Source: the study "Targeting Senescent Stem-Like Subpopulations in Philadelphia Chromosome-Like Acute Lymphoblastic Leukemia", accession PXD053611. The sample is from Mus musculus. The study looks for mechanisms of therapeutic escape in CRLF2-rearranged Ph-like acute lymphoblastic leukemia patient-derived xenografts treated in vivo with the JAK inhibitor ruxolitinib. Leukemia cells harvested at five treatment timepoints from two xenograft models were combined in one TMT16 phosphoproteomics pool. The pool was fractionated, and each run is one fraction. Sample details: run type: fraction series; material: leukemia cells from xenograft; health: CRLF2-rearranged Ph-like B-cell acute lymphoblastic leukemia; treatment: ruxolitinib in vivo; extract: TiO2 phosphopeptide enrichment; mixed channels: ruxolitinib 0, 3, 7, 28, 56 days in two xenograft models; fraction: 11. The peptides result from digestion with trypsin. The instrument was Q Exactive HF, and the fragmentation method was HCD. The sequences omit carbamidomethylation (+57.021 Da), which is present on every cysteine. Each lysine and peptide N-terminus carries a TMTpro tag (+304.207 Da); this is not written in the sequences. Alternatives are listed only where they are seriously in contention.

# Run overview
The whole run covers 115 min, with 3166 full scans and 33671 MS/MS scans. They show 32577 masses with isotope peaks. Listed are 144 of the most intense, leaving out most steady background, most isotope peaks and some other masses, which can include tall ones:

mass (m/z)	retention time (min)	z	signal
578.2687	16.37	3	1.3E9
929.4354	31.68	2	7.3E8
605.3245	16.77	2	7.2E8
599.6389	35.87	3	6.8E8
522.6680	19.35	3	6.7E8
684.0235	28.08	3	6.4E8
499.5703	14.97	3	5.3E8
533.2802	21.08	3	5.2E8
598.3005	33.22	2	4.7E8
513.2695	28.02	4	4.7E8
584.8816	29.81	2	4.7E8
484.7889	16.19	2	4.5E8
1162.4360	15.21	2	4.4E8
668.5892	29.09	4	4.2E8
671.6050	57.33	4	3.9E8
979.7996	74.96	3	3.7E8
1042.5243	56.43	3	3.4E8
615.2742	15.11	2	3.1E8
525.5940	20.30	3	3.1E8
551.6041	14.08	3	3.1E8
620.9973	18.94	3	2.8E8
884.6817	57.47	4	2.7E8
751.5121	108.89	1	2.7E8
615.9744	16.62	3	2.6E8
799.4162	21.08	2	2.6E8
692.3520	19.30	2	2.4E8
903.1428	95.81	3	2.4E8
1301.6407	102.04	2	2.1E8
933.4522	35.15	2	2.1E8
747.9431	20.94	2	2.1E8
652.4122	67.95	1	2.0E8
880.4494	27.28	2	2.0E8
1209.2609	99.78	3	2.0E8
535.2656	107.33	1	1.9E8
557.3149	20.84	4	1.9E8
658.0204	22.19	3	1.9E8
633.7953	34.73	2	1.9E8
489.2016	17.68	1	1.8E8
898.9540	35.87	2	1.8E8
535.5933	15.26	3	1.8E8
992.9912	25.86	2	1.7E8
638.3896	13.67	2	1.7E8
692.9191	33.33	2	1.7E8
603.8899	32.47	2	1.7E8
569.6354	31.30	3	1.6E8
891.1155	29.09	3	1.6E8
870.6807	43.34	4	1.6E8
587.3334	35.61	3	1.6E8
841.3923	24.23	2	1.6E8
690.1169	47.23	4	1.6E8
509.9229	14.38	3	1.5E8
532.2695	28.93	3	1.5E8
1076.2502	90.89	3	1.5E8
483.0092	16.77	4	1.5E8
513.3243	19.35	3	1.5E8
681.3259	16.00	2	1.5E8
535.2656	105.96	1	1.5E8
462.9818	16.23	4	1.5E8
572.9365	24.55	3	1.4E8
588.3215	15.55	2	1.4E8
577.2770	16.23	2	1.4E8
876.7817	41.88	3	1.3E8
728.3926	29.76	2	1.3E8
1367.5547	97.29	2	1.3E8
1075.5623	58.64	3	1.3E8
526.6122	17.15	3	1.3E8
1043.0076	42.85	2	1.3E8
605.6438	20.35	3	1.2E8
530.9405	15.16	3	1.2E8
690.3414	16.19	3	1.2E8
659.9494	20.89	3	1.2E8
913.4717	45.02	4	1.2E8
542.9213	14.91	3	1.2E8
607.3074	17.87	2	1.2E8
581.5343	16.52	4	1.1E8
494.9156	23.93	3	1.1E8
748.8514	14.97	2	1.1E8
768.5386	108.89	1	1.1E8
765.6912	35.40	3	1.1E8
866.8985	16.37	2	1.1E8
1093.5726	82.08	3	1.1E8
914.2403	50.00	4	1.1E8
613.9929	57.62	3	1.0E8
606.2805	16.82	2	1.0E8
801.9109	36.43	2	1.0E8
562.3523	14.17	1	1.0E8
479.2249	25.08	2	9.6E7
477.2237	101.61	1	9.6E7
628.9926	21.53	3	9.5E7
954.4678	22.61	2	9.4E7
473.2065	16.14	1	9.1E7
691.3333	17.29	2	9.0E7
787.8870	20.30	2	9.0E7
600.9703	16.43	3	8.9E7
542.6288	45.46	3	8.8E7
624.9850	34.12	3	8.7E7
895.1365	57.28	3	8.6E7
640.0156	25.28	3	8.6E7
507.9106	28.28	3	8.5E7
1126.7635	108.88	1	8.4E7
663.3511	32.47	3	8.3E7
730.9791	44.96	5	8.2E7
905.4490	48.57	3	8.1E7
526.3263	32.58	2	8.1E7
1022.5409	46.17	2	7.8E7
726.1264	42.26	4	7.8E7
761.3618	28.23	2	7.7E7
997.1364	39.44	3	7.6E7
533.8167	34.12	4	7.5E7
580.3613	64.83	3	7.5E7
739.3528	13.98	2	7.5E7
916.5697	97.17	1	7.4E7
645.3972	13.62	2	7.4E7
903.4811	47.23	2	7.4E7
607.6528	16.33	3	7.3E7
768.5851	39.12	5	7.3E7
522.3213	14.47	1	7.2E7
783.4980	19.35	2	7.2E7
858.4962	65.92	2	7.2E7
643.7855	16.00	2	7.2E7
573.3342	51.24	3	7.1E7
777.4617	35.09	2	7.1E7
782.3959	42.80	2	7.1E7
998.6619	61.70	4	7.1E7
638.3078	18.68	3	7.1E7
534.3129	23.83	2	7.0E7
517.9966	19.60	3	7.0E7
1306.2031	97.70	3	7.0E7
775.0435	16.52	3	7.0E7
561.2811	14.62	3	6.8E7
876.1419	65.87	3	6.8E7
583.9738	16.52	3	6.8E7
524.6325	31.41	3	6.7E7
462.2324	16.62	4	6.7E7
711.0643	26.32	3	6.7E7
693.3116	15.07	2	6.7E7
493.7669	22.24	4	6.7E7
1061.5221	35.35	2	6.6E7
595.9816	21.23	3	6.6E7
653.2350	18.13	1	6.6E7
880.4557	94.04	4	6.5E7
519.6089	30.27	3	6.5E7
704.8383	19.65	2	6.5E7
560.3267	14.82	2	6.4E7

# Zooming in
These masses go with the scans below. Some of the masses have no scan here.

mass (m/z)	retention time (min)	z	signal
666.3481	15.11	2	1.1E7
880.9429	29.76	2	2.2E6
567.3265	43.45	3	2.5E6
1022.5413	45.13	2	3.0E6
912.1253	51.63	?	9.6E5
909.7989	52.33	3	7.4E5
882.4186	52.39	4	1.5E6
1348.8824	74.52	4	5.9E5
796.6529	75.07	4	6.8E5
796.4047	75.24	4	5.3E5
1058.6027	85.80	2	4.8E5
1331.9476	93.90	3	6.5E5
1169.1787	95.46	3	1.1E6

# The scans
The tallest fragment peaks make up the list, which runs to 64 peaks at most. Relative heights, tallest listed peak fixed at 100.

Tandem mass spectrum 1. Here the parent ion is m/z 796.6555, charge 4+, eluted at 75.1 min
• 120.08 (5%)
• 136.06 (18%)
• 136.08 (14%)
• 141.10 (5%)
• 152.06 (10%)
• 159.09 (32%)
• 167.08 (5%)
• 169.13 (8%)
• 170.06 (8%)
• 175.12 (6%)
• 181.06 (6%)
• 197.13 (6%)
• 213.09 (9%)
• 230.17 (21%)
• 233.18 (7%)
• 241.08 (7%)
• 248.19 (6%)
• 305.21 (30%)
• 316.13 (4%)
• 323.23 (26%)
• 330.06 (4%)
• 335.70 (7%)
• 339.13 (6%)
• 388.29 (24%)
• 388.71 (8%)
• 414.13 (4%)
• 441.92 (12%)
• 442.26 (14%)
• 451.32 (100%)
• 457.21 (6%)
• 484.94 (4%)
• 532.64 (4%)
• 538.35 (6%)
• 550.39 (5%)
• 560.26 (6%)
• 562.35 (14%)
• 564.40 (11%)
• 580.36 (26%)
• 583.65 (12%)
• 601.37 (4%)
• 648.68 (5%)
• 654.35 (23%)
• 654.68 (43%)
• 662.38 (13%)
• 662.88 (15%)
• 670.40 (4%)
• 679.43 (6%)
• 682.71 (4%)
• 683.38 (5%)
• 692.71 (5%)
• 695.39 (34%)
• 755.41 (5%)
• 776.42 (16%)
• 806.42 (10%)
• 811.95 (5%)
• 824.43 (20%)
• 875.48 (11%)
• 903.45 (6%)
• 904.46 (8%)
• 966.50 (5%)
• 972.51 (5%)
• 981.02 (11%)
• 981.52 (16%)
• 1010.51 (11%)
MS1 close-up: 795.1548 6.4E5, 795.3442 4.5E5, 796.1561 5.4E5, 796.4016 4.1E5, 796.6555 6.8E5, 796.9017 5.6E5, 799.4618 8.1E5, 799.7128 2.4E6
Fragment assignments: {"159.09": "imm. W", "213.09": "int. PD", "305.21": "tag ion", "316.13": "int. WE", "388.71": "b4++", "441.92": "b6+++", "442.26": "b6+++ 13C", "451.32": "y1", "484.94": "b7+++", "562.35": "y2-H2O", "580.36": "y2", "662.38": "b6++", "662.88": "b6++ 13C", "695.39": "y3", "755.41": "b8++", "776.42": "b4", "806.42": "y4-H2O", "811.95": "b9++", "824.43": "y4", "981.02": "b13-H3PO4++", "981.52": "b13-H3PO4++ 13C", "1010.51": "y5"}
Leading candidate: RAEDKDEGIGS[Phospho]PDIWEDEK as its M+2 isotope
Probability: 0.99

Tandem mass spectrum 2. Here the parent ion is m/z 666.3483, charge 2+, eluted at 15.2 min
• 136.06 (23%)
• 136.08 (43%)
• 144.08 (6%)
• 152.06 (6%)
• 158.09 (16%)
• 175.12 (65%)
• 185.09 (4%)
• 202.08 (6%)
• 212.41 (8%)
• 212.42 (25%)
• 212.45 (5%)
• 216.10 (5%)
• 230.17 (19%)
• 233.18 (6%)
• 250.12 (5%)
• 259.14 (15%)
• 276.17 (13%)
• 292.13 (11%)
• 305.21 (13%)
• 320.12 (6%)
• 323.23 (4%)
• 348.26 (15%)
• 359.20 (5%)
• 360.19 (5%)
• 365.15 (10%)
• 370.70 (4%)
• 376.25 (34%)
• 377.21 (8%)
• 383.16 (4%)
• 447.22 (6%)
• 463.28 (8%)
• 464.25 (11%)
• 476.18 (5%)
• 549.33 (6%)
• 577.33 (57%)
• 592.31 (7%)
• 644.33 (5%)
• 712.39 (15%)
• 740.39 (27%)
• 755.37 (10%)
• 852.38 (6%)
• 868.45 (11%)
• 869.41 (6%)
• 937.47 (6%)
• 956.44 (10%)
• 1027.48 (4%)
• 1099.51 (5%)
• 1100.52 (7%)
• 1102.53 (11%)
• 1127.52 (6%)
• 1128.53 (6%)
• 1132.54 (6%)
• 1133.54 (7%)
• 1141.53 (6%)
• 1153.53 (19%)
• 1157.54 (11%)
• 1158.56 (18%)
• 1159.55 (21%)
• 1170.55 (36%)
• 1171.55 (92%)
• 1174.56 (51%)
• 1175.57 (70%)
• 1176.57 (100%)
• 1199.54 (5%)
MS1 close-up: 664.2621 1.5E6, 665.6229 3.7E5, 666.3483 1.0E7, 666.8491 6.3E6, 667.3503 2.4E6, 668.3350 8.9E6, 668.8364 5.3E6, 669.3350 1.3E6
Fragment assignments: {"136.08": "imm. Y", "158.09": "y1-NH3", "175.12": "y1", "259.14": "y2-NH3", "276.17": "y2", "305.21": "tag ion", "348.26": "a1", "359.20": "y3-H2O", "360.19": "y3-NH3", "365.15": "int. SNY", "376.25": "b1", "377.21": "y3", "447.22": "y4-NH3", "463.28": "b2", "464.25": "y4", "549.33": "a3", "577.33": "b3", "592.31": "y5", "712.39": "a4", "740.39": "b4", "755.37": "y6", "852.38": "y7-NH3", "868.45": "b5", "869.41": "y7", "937.47": "b6-H2O", "956.44": "y8"}
Leading candidate: ASNYQSTTR
Probability: 0.99

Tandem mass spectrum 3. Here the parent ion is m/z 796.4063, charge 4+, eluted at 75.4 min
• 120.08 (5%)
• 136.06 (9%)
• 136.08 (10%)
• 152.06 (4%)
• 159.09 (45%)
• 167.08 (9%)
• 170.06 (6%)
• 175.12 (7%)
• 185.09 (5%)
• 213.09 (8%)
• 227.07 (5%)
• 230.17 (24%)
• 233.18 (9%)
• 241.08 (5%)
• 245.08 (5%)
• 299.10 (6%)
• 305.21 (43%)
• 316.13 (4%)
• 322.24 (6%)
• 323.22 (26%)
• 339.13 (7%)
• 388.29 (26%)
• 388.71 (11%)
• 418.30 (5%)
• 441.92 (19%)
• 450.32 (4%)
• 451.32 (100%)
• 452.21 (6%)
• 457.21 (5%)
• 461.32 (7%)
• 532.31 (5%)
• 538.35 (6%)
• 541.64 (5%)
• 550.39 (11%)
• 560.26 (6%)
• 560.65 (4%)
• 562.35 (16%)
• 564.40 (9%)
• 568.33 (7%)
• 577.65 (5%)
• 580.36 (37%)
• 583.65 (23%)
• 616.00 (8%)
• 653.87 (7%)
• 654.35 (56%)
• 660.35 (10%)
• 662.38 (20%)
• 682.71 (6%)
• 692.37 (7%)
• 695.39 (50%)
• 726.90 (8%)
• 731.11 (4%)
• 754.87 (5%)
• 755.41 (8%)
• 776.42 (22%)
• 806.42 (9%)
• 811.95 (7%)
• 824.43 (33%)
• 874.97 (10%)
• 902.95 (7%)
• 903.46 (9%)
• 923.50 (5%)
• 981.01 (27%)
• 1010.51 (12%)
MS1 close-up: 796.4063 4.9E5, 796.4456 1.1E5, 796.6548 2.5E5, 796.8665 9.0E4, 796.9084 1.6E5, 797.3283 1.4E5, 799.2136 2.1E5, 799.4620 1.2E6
Fragment assignments: {"159.09": "imm. W", "185.09": "int. PD-CO", "213.09": "int. PD", "227.07": "int. ED-H2O", "245.08": "int. ED", "305.21": "tag ion", "316.13": "int. WE", "388.71": "b4++", "441.92": "b6+++", "451.32": "y1", "461.32": "b1", "541.64": "b9+++", "560.65": "b10+++", "562.35": "y2-H2O", "580.36": "y2", "653.87": "b6-NH3++", "662.38": "b6++", "695.39": "y3", "726.90": "b7++", "755.41": "b8++", "776.42": "b4", "806.42": "y4-H2O", "811.95": "b9++", "824.43": "y4", "874.97": "b11-H3PO4++", "923.50": "b12-H3PO4++", "981.01": "b13-H3PO4++", "1010.51": "y5"}
Leading candidate: RAEDKDEGIGS[Phospho]PDIWEDEK as its M+1 isotope
Probability: 0.99

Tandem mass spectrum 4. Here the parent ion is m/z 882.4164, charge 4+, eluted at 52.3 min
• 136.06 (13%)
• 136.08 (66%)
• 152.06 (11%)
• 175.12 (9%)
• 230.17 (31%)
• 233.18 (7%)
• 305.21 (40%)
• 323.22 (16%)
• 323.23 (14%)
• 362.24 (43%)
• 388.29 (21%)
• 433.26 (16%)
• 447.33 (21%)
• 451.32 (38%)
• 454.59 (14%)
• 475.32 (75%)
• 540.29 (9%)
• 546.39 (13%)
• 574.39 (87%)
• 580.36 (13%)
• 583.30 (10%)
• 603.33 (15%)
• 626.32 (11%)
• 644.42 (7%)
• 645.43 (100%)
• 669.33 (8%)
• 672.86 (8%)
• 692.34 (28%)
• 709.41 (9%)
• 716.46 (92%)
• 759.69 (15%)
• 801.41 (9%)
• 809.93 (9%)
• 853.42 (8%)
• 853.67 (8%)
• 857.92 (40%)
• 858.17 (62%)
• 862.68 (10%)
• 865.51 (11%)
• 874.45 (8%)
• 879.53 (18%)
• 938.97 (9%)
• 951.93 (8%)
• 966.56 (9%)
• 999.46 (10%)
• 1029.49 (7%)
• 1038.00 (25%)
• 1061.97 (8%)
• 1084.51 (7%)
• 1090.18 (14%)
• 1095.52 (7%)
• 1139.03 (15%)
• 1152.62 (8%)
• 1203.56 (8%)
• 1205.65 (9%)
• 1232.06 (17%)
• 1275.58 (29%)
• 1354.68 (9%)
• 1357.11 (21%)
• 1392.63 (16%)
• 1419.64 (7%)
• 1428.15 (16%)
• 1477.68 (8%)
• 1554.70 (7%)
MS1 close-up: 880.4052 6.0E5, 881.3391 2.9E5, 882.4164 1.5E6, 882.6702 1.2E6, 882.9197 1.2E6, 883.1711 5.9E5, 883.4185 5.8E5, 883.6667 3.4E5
Fragment assignments: {"136.08": "imm. Y", "305.21": "tag ion", "362.24": "b1", "433.26": "y4++", "447.33": "a2", "451.32": "y1", "454.59": "y9+++", "475.32": "b2", "540.29": "y11+++", "546.39": "a3", "574.39": "b3", "580.36": "y2", "583.30": "y12+++", "603.33": "y8++", "626.32": "y13+++", "645.43": "b4", "669.33": "y14+++", "672.86": "y9-NH3++", "709.41": "y3", "716.46": "b5", "801.41": "y11-NH3++", "809.93": "y11++", "857.92": "p-H3PO4++++", "858.17": "p-H3PO4++++ 13C", "865.51": "y4", "874.45": "y12++", "879.53": "b6", "938.97": "y13++", "966.56": "b7", "1038.00": "y15-H3PO4++", "1095.52": "y16-H3PO4++", "1139.03": "y17-H3PO4++", "1152.62": "b9", "1203.56": "y18-H3PO4++", "1205.65": "y8", "1232.06": "y19-H3PO4++", "1275.58": "y20-H3PO4++", "1354.68": "b11", "1357.11": "y21-H3PO4++", "1392.63": "y22-H3PO4++", "1428.15": "y23-H3PO4++", "1477.68": "y24-H3PO4++"}
Leading candidate: GLVAAYSGESDS[Phospho]EEEQERGGPEREEK
Probability: 0.99

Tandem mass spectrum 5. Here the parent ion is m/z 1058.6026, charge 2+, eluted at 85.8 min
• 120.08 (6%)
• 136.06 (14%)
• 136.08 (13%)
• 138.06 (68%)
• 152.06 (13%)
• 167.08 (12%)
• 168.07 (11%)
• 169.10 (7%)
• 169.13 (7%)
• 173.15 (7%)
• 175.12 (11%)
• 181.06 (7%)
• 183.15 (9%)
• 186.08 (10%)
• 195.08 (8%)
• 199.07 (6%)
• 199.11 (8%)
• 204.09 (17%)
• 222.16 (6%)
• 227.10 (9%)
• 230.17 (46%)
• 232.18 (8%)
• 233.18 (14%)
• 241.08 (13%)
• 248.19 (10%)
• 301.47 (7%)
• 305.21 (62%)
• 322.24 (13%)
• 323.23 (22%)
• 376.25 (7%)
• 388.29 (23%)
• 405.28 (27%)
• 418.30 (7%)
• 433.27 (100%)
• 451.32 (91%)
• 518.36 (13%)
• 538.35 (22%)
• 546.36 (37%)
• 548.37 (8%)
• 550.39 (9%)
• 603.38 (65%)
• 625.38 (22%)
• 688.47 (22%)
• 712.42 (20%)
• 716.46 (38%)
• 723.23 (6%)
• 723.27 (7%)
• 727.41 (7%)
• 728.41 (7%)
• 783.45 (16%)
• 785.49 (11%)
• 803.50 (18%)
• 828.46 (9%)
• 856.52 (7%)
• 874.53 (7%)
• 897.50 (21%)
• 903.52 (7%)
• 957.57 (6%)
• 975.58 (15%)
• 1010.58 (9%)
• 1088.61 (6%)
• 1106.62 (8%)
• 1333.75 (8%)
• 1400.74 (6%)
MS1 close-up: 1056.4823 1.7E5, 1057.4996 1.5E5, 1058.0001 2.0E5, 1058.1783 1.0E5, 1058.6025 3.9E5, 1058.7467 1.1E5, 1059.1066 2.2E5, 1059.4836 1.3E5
Fragment assignments: {"305.21": "tag ion", "405.28": "a1", "433.27": "b1", "451.32": "y1", "518.36": "a2", "538.35": "y2", "546.36": "b2", "603.38": "b3", "625.38": "y3", "688.47": "a4", "712.42": "y4", "716.46": "b4", "783.45": "y5", "785.49": "b5-H2O", "803.50": "b5", "856.52": "b6-H2O", "874.53": "b6", "897.50": "y6", "957.57": "b7-H2O", "975.58": "b7", "1010.58": "y7", "1088.61": "b8-H2O", "1106.62": "b8", "1333.75": "b10", "1400.74": "y11"}
Leading candidate: QLGISATMLNASSSK
Probability: 0.99

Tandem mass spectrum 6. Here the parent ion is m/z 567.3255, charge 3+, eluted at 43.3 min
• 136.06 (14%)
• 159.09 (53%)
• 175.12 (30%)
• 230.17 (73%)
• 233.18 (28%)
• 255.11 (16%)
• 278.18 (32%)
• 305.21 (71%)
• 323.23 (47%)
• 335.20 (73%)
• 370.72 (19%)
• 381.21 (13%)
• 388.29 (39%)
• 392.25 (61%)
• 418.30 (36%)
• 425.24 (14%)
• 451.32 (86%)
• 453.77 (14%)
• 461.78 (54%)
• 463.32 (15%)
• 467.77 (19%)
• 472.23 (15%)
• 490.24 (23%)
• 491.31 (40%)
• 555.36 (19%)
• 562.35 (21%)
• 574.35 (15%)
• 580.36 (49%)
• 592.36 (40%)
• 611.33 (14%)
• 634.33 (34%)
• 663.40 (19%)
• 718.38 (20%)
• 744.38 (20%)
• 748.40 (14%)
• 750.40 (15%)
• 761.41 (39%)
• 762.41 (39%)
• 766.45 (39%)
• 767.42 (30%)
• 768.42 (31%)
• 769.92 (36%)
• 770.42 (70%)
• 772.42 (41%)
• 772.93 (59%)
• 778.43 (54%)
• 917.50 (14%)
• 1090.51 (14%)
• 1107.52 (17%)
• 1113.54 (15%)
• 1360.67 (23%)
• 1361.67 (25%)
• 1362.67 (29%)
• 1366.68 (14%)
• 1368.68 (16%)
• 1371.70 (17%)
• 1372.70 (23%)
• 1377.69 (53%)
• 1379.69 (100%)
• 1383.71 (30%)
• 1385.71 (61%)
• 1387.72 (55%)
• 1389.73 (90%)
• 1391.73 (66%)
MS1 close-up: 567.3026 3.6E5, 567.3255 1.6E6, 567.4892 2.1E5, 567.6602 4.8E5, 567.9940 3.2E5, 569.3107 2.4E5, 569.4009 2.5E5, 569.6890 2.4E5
Fragment assignments: {"159.09": "imm. W", "305.21": "tag ion", "392.25": "b1", "451.32": "y1", "461.78": "y4++", "463.32": "a2", "467.77": "b6++", "472.23": "int. RWE", "491.31": "b2", "562.35": "y2-H2O", "574.35": "b3-H2O", "580.36": "y2", "592.36": "b3", "663.40": "b4", "766.45": "y3", "778.43": "b5", "917.50": "b6-NH3"}
Leading candidate: SVTADRWEK
Probability: 0.99

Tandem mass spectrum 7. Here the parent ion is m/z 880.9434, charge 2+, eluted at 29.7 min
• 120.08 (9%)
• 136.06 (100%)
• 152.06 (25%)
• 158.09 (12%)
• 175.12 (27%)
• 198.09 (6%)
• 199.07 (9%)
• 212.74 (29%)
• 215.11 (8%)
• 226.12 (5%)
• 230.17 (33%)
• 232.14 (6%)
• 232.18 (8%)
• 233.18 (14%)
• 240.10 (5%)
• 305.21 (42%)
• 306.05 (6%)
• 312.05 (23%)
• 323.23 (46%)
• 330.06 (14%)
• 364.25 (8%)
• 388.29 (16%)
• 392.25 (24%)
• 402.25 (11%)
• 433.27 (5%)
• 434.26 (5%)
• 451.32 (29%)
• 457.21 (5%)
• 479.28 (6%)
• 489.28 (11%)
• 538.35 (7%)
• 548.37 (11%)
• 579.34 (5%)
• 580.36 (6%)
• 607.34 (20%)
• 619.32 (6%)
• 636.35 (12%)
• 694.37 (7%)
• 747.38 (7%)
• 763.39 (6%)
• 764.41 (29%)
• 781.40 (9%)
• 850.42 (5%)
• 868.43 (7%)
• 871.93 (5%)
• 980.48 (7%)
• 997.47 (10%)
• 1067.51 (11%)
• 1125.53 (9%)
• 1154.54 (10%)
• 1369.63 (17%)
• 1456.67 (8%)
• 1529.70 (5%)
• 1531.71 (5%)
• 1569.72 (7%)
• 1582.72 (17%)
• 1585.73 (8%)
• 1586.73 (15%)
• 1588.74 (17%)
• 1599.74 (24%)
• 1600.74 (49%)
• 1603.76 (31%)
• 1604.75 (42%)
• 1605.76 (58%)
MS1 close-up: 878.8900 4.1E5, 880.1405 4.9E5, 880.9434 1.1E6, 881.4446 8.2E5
Fragment assignments: {"120.08": "imm. F", "158.09": "y1-NH3", "175.12": "y1", "215.11": "y2-NH3", "232.14": "y2", "305.21": "tag ion", "364.25": "a1", "392.25": "b1", "402.25": "y4", "479.28": "b2", "489.28": "y5", "579.34": "a3", "607.34": "b3", "619.32": "y6-NH3", "636.35": "y6", "694.37": "b4", "747.38": "y7-NH3", "763.39": "b5-H2O", "764.41": "y7", "781.40": "b5", "850.42": "b6-H2O", "868.43": "b6", "871.93": "p-H2O++", "980.48": "y9", "997.47": "b7", "1067.51": "y10", "1125.53": "b8", "1154.54": "y11", "1369.63": "y13"}
Leading candidate: SSQSSSQ[Deamidated]QFSGIGR
Probability: 0.99

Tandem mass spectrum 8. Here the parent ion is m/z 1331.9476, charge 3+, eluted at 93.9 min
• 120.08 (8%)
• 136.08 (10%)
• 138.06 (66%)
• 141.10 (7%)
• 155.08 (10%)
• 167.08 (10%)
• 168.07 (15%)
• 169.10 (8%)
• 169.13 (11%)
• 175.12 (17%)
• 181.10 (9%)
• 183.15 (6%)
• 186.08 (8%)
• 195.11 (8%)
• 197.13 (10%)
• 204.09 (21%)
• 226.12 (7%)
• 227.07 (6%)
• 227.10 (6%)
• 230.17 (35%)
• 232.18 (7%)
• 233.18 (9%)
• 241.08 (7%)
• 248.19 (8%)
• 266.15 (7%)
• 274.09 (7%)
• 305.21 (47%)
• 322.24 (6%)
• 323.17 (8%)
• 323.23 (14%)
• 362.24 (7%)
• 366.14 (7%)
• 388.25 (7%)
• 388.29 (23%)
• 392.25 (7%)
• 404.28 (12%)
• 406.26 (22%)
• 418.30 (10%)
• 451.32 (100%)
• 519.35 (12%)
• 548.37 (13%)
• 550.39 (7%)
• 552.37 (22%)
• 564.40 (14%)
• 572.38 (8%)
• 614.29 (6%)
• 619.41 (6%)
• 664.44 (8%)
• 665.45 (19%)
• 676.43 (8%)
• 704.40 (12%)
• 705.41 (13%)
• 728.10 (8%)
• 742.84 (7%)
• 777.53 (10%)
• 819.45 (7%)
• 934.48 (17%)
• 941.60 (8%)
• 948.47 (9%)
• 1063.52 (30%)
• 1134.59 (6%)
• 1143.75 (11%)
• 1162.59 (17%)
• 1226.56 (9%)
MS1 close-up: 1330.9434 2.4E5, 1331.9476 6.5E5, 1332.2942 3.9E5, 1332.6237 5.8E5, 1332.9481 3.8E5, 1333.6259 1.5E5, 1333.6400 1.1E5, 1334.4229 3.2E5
Fragment assignments: {"305.21": "tag ion", "406.26": "b1", "451.32": "y1", "519.35": "b2", "548.37": "a3", "572.38": "y8++", "664.44": "y3", "705.41": "b4", "777.53": "y4", "819.45": "b5", "934.48": "b6", "1063.52": "b7", "1134.59": "a8", "1143.75": "y8", "1162.59": "b8"}
Leading candidate: TIGENDEVPVEPES[Phospho]DS[Phospho]GDEEEEGPIVLGRK
Probability: 0.90

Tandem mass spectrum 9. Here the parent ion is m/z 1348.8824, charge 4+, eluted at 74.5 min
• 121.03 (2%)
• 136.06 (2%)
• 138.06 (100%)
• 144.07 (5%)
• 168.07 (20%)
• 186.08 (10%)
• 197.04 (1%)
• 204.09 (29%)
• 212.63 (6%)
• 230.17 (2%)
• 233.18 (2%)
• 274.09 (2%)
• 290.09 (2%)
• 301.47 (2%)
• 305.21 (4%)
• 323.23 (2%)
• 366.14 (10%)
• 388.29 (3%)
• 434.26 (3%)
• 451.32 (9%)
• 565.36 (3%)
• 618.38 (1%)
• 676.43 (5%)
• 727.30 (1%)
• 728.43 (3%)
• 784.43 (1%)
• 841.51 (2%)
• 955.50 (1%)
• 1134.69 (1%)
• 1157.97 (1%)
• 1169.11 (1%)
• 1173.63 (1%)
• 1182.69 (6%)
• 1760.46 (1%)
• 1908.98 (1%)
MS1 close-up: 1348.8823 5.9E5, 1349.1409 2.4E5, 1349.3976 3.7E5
Fragment assignments: none
Leading candidate: none found

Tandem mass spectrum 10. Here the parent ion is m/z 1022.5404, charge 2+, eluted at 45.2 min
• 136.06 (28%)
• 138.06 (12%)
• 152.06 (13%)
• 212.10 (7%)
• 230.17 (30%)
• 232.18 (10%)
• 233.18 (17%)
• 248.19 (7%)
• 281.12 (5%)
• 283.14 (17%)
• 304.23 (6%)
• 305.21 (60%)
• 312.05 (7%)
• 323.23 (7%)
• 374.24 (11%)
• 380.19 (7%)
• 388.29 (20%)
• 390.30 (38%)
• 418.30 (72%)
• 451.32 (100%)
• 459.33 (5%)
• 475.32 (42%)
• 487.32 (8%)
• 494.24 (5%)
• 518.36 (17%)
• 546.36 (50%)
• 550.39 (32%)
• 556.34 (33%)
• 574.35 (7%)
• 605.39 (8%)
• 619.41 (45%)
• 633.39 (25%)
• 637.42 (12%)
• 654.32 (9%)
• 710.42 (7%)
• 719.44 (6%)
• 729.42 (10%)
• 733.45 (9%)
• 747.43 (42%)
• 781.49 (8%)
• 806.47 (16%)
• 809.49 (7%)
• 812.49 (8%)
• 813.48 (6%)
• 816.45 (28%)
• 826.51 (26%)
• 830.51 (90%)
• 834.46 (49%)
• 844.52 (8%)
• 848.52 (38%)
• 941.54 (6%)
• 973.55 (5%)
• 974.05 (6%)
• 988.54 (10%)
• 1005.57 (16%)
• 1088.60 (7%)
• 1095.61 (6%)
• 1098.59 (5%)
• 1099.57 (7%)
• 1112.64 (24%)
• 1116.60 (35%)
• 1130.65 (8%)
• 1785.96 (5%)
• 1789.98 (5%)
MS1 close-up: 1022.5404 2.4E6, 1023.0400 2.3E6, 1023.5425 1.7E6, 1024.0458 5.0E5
Fragment assignments: {"212.10": "int. PN", "283.14": "int. PGQ", "305.21": "tag ion", "380.19": "int. PGQP", "390.30": "a1", "418.30": "b1", "451.32": "y1", "475.32": "b2", "494.24": "int. PGQPN", "518.36": "a3", "546.36": "b3", "550.39": "y2", "605.39": "a4", "619.41": "y3-H3PO4", "633.39": "b4", "719.44": "a5", "729.42": "b5-H2O", "733.45": "y4-H3PO4", "747.43": "b5", "806.47": "a6", "816.45": "b6-H2O", "830.51": "y5-H3PO4", "834.46": "b6", "973.55": "p-H3PO4++", "974.05": "p-H3PO4++ 13C", "988.54": "b8", "1088.60": "a9", "1098.59": "b9-H2O", "1099.57": "b9-NH3", "1112.64": "y8-H3PO4", "1116.60": "b9"}
Leading candidate: LGASNSPGQPNS[Phospho]VK
Probability: 0.99

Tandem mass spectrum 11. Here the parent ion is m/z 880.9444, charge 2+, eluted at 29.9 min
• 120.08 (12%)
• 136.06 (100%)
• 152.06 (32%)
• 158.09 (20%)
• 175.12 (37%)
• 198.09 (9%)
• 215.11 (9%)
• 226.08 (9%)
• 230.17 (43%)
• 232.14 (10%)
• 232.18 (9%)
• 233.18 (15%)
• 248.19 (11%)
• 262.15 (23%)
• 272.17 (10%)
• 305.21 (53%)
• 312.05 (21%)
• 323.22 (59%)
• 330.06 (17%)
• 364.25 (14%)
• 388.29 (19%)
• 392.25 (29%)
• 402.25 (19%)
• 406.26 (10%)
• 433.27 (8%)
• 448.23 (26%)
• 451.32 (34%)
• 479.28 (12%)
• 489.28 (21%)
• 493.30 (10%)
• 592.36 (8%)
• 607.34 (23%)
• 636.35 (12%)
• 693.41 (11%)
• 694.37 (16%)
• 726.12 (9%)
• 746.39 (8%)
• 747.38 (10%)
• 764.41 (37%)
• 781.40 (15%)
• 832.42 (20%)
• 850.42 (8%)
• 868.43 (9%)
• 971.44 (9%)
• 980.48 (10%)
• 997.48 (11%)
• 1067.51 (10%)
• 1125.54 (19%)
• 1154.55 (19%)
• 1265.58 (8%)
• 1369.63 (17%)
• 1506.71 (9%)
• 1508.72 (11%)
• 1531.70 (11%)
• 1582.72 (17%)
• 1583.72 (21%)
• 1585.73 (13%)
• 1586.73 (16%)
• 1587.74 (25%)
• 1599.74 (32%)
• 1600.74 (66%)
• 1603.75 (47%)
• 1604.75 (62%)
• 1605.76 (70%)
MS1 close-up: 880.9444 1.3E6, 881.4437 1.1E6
Same precursor as scan 7 and at about the same time. Recurring here: scan 7's y4, y5, y6, y7, y9, y10, y11 and y13.
Fragment assignments: {"120.08": "imm. F", "158.09": "y1-NH3", "175.12": "y1", "215.11": "y2-NH3", "232.14": "y2", "305.21": "tag ion", "364.25": "a1", "392.25": "b1", "402.25": "y4", "479.28": "b2", "489.28": "y5", "607.34": "b3", "636.35": "y6", "694.37": "b4", "746.39": "y7-H2O", "747.38": "y7-NH3", "764.41": "y7", "781.40": "b5", "850.42": "b6-H2O", "868.43": "b6", "980.48": "y9", "997.48": "b7", "1067.51": "y10", "1125.54": "b8", "1154.55": "y11", "1265.58": "y12-NH3", "1369.63": "y13"}
Leading candidate: SSQSSSQ[Deamidated]QFSGIGR
Probability: 0.99

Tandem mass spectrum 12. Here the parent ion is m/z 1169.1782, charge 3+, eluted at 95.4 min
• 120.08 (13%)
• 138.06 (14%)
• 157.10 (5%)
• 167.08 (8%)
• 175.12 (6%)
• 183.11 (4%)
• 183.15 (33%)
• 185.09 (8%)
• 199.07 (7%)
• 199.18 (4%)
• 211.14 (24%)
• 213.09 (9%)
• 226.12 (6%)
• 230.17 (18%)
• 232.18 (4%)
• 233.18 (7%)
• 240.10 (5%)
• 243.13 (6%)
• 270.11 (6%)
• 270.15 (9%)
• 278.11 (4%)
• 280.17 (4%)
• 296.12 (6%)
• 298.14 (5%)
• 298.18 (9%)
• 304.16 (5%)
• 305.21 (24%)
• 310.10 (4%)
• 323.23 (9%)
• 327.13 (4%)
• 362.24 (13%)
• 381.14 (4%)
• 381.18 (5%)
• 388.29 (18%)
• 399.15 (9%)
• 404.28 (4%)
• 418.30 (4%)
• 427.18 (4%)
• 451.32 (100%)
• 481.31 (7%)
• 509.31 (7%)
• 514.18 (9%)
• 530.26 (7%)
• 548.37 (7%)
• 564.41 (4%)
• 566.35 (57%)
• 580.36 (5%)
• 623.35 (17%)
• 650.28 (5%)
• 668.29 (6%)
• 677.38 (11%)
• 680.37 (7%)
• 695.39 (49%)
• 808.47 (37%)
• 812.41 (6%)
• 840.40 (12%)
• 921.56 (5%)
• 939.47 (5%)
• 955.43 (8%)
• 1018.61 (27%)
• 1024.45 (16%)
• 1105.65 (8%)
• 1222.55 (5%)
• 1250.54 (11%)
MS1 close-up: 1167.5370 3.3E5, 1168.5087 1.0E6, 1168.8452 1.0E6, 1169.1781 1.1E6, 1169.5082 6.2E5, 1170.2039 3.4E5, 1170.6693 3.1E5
Fragment assignments: {"120.08": "imm. F", "157.10": "int. SP-CO", "167.08": "int. SP-H2O", "183.15": "int. PL-CO", "185.09": "int. SP", "211.14": "int. PL", "213.09": "int. PD", "243.13": "int. LE", "270.11": "int. PDG", "280.17": "int. SPL-H2O", "298.18": "int. SPL", "305.21": "tag ion", "362.24": "b1", "399.15": "int. EPDG", "451.32": "y1", "481.31": "a2", "509.31": "b2", "514.18": "int. PDGED", "566.35": "y2", "623.35": "b3", "677.38": "y3-H2O", "680.37": "b4", "695.39": "y3", "808.47": "y4", "812.41": "a5", "840.40": "b5", "921.56": "y5", "955.43": "b6", "1018.61": "y6", "1024.45": "b7-H3PO4", "1105.65": "y7", "1250.54": "b9-H3PO4"}
Leading candidate: GFNGCDS[Phospho]PEPDGEDS[Phospho]LEQSPLLEDK as its M+2 isotope
Probability: 0.80
Also possible: GFNGCDS[Phospho]PEPDGEDSLEQS[Phospho]PLLEDK as its M+2 isotope, 0.15
The peaks do not settle the modification site.

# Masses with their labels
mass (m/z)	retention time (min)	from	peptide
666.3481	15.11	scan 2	ASNYQSTTR
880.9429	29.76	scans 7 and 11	SSQSSSQ[Deamidated]QFSGIGR
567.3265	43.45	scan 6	SVTADRWEK
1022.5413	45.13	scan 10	LGASNSPGQPNS[Phospho]VK
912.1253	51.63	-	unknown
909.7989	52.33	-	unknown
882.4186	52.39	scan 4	GLVAAYSGESDS[Phospho]EEEQERGGPEREEK
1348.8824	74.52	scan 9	unknown
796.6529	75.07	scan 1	RAEDKDEGIGS[Phospho]PDIWEDEK as its M+2 isotope
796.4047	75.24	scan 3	RAEDKDEGIGS[Phospho]PDIWEDEK as its M+1 isotope
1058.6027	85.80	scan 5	QLGISATMLNASSSK
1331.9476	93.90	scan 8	TIGENDEVPVEPES[Phospho]DS[Phospho]GDEEEEGPIVLGRK
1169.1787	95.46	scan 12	GFNGCDS[Phospho]PEPDGEDS[Phospho]LEQSPLLEDK as its M+2 isotope (site uncertain)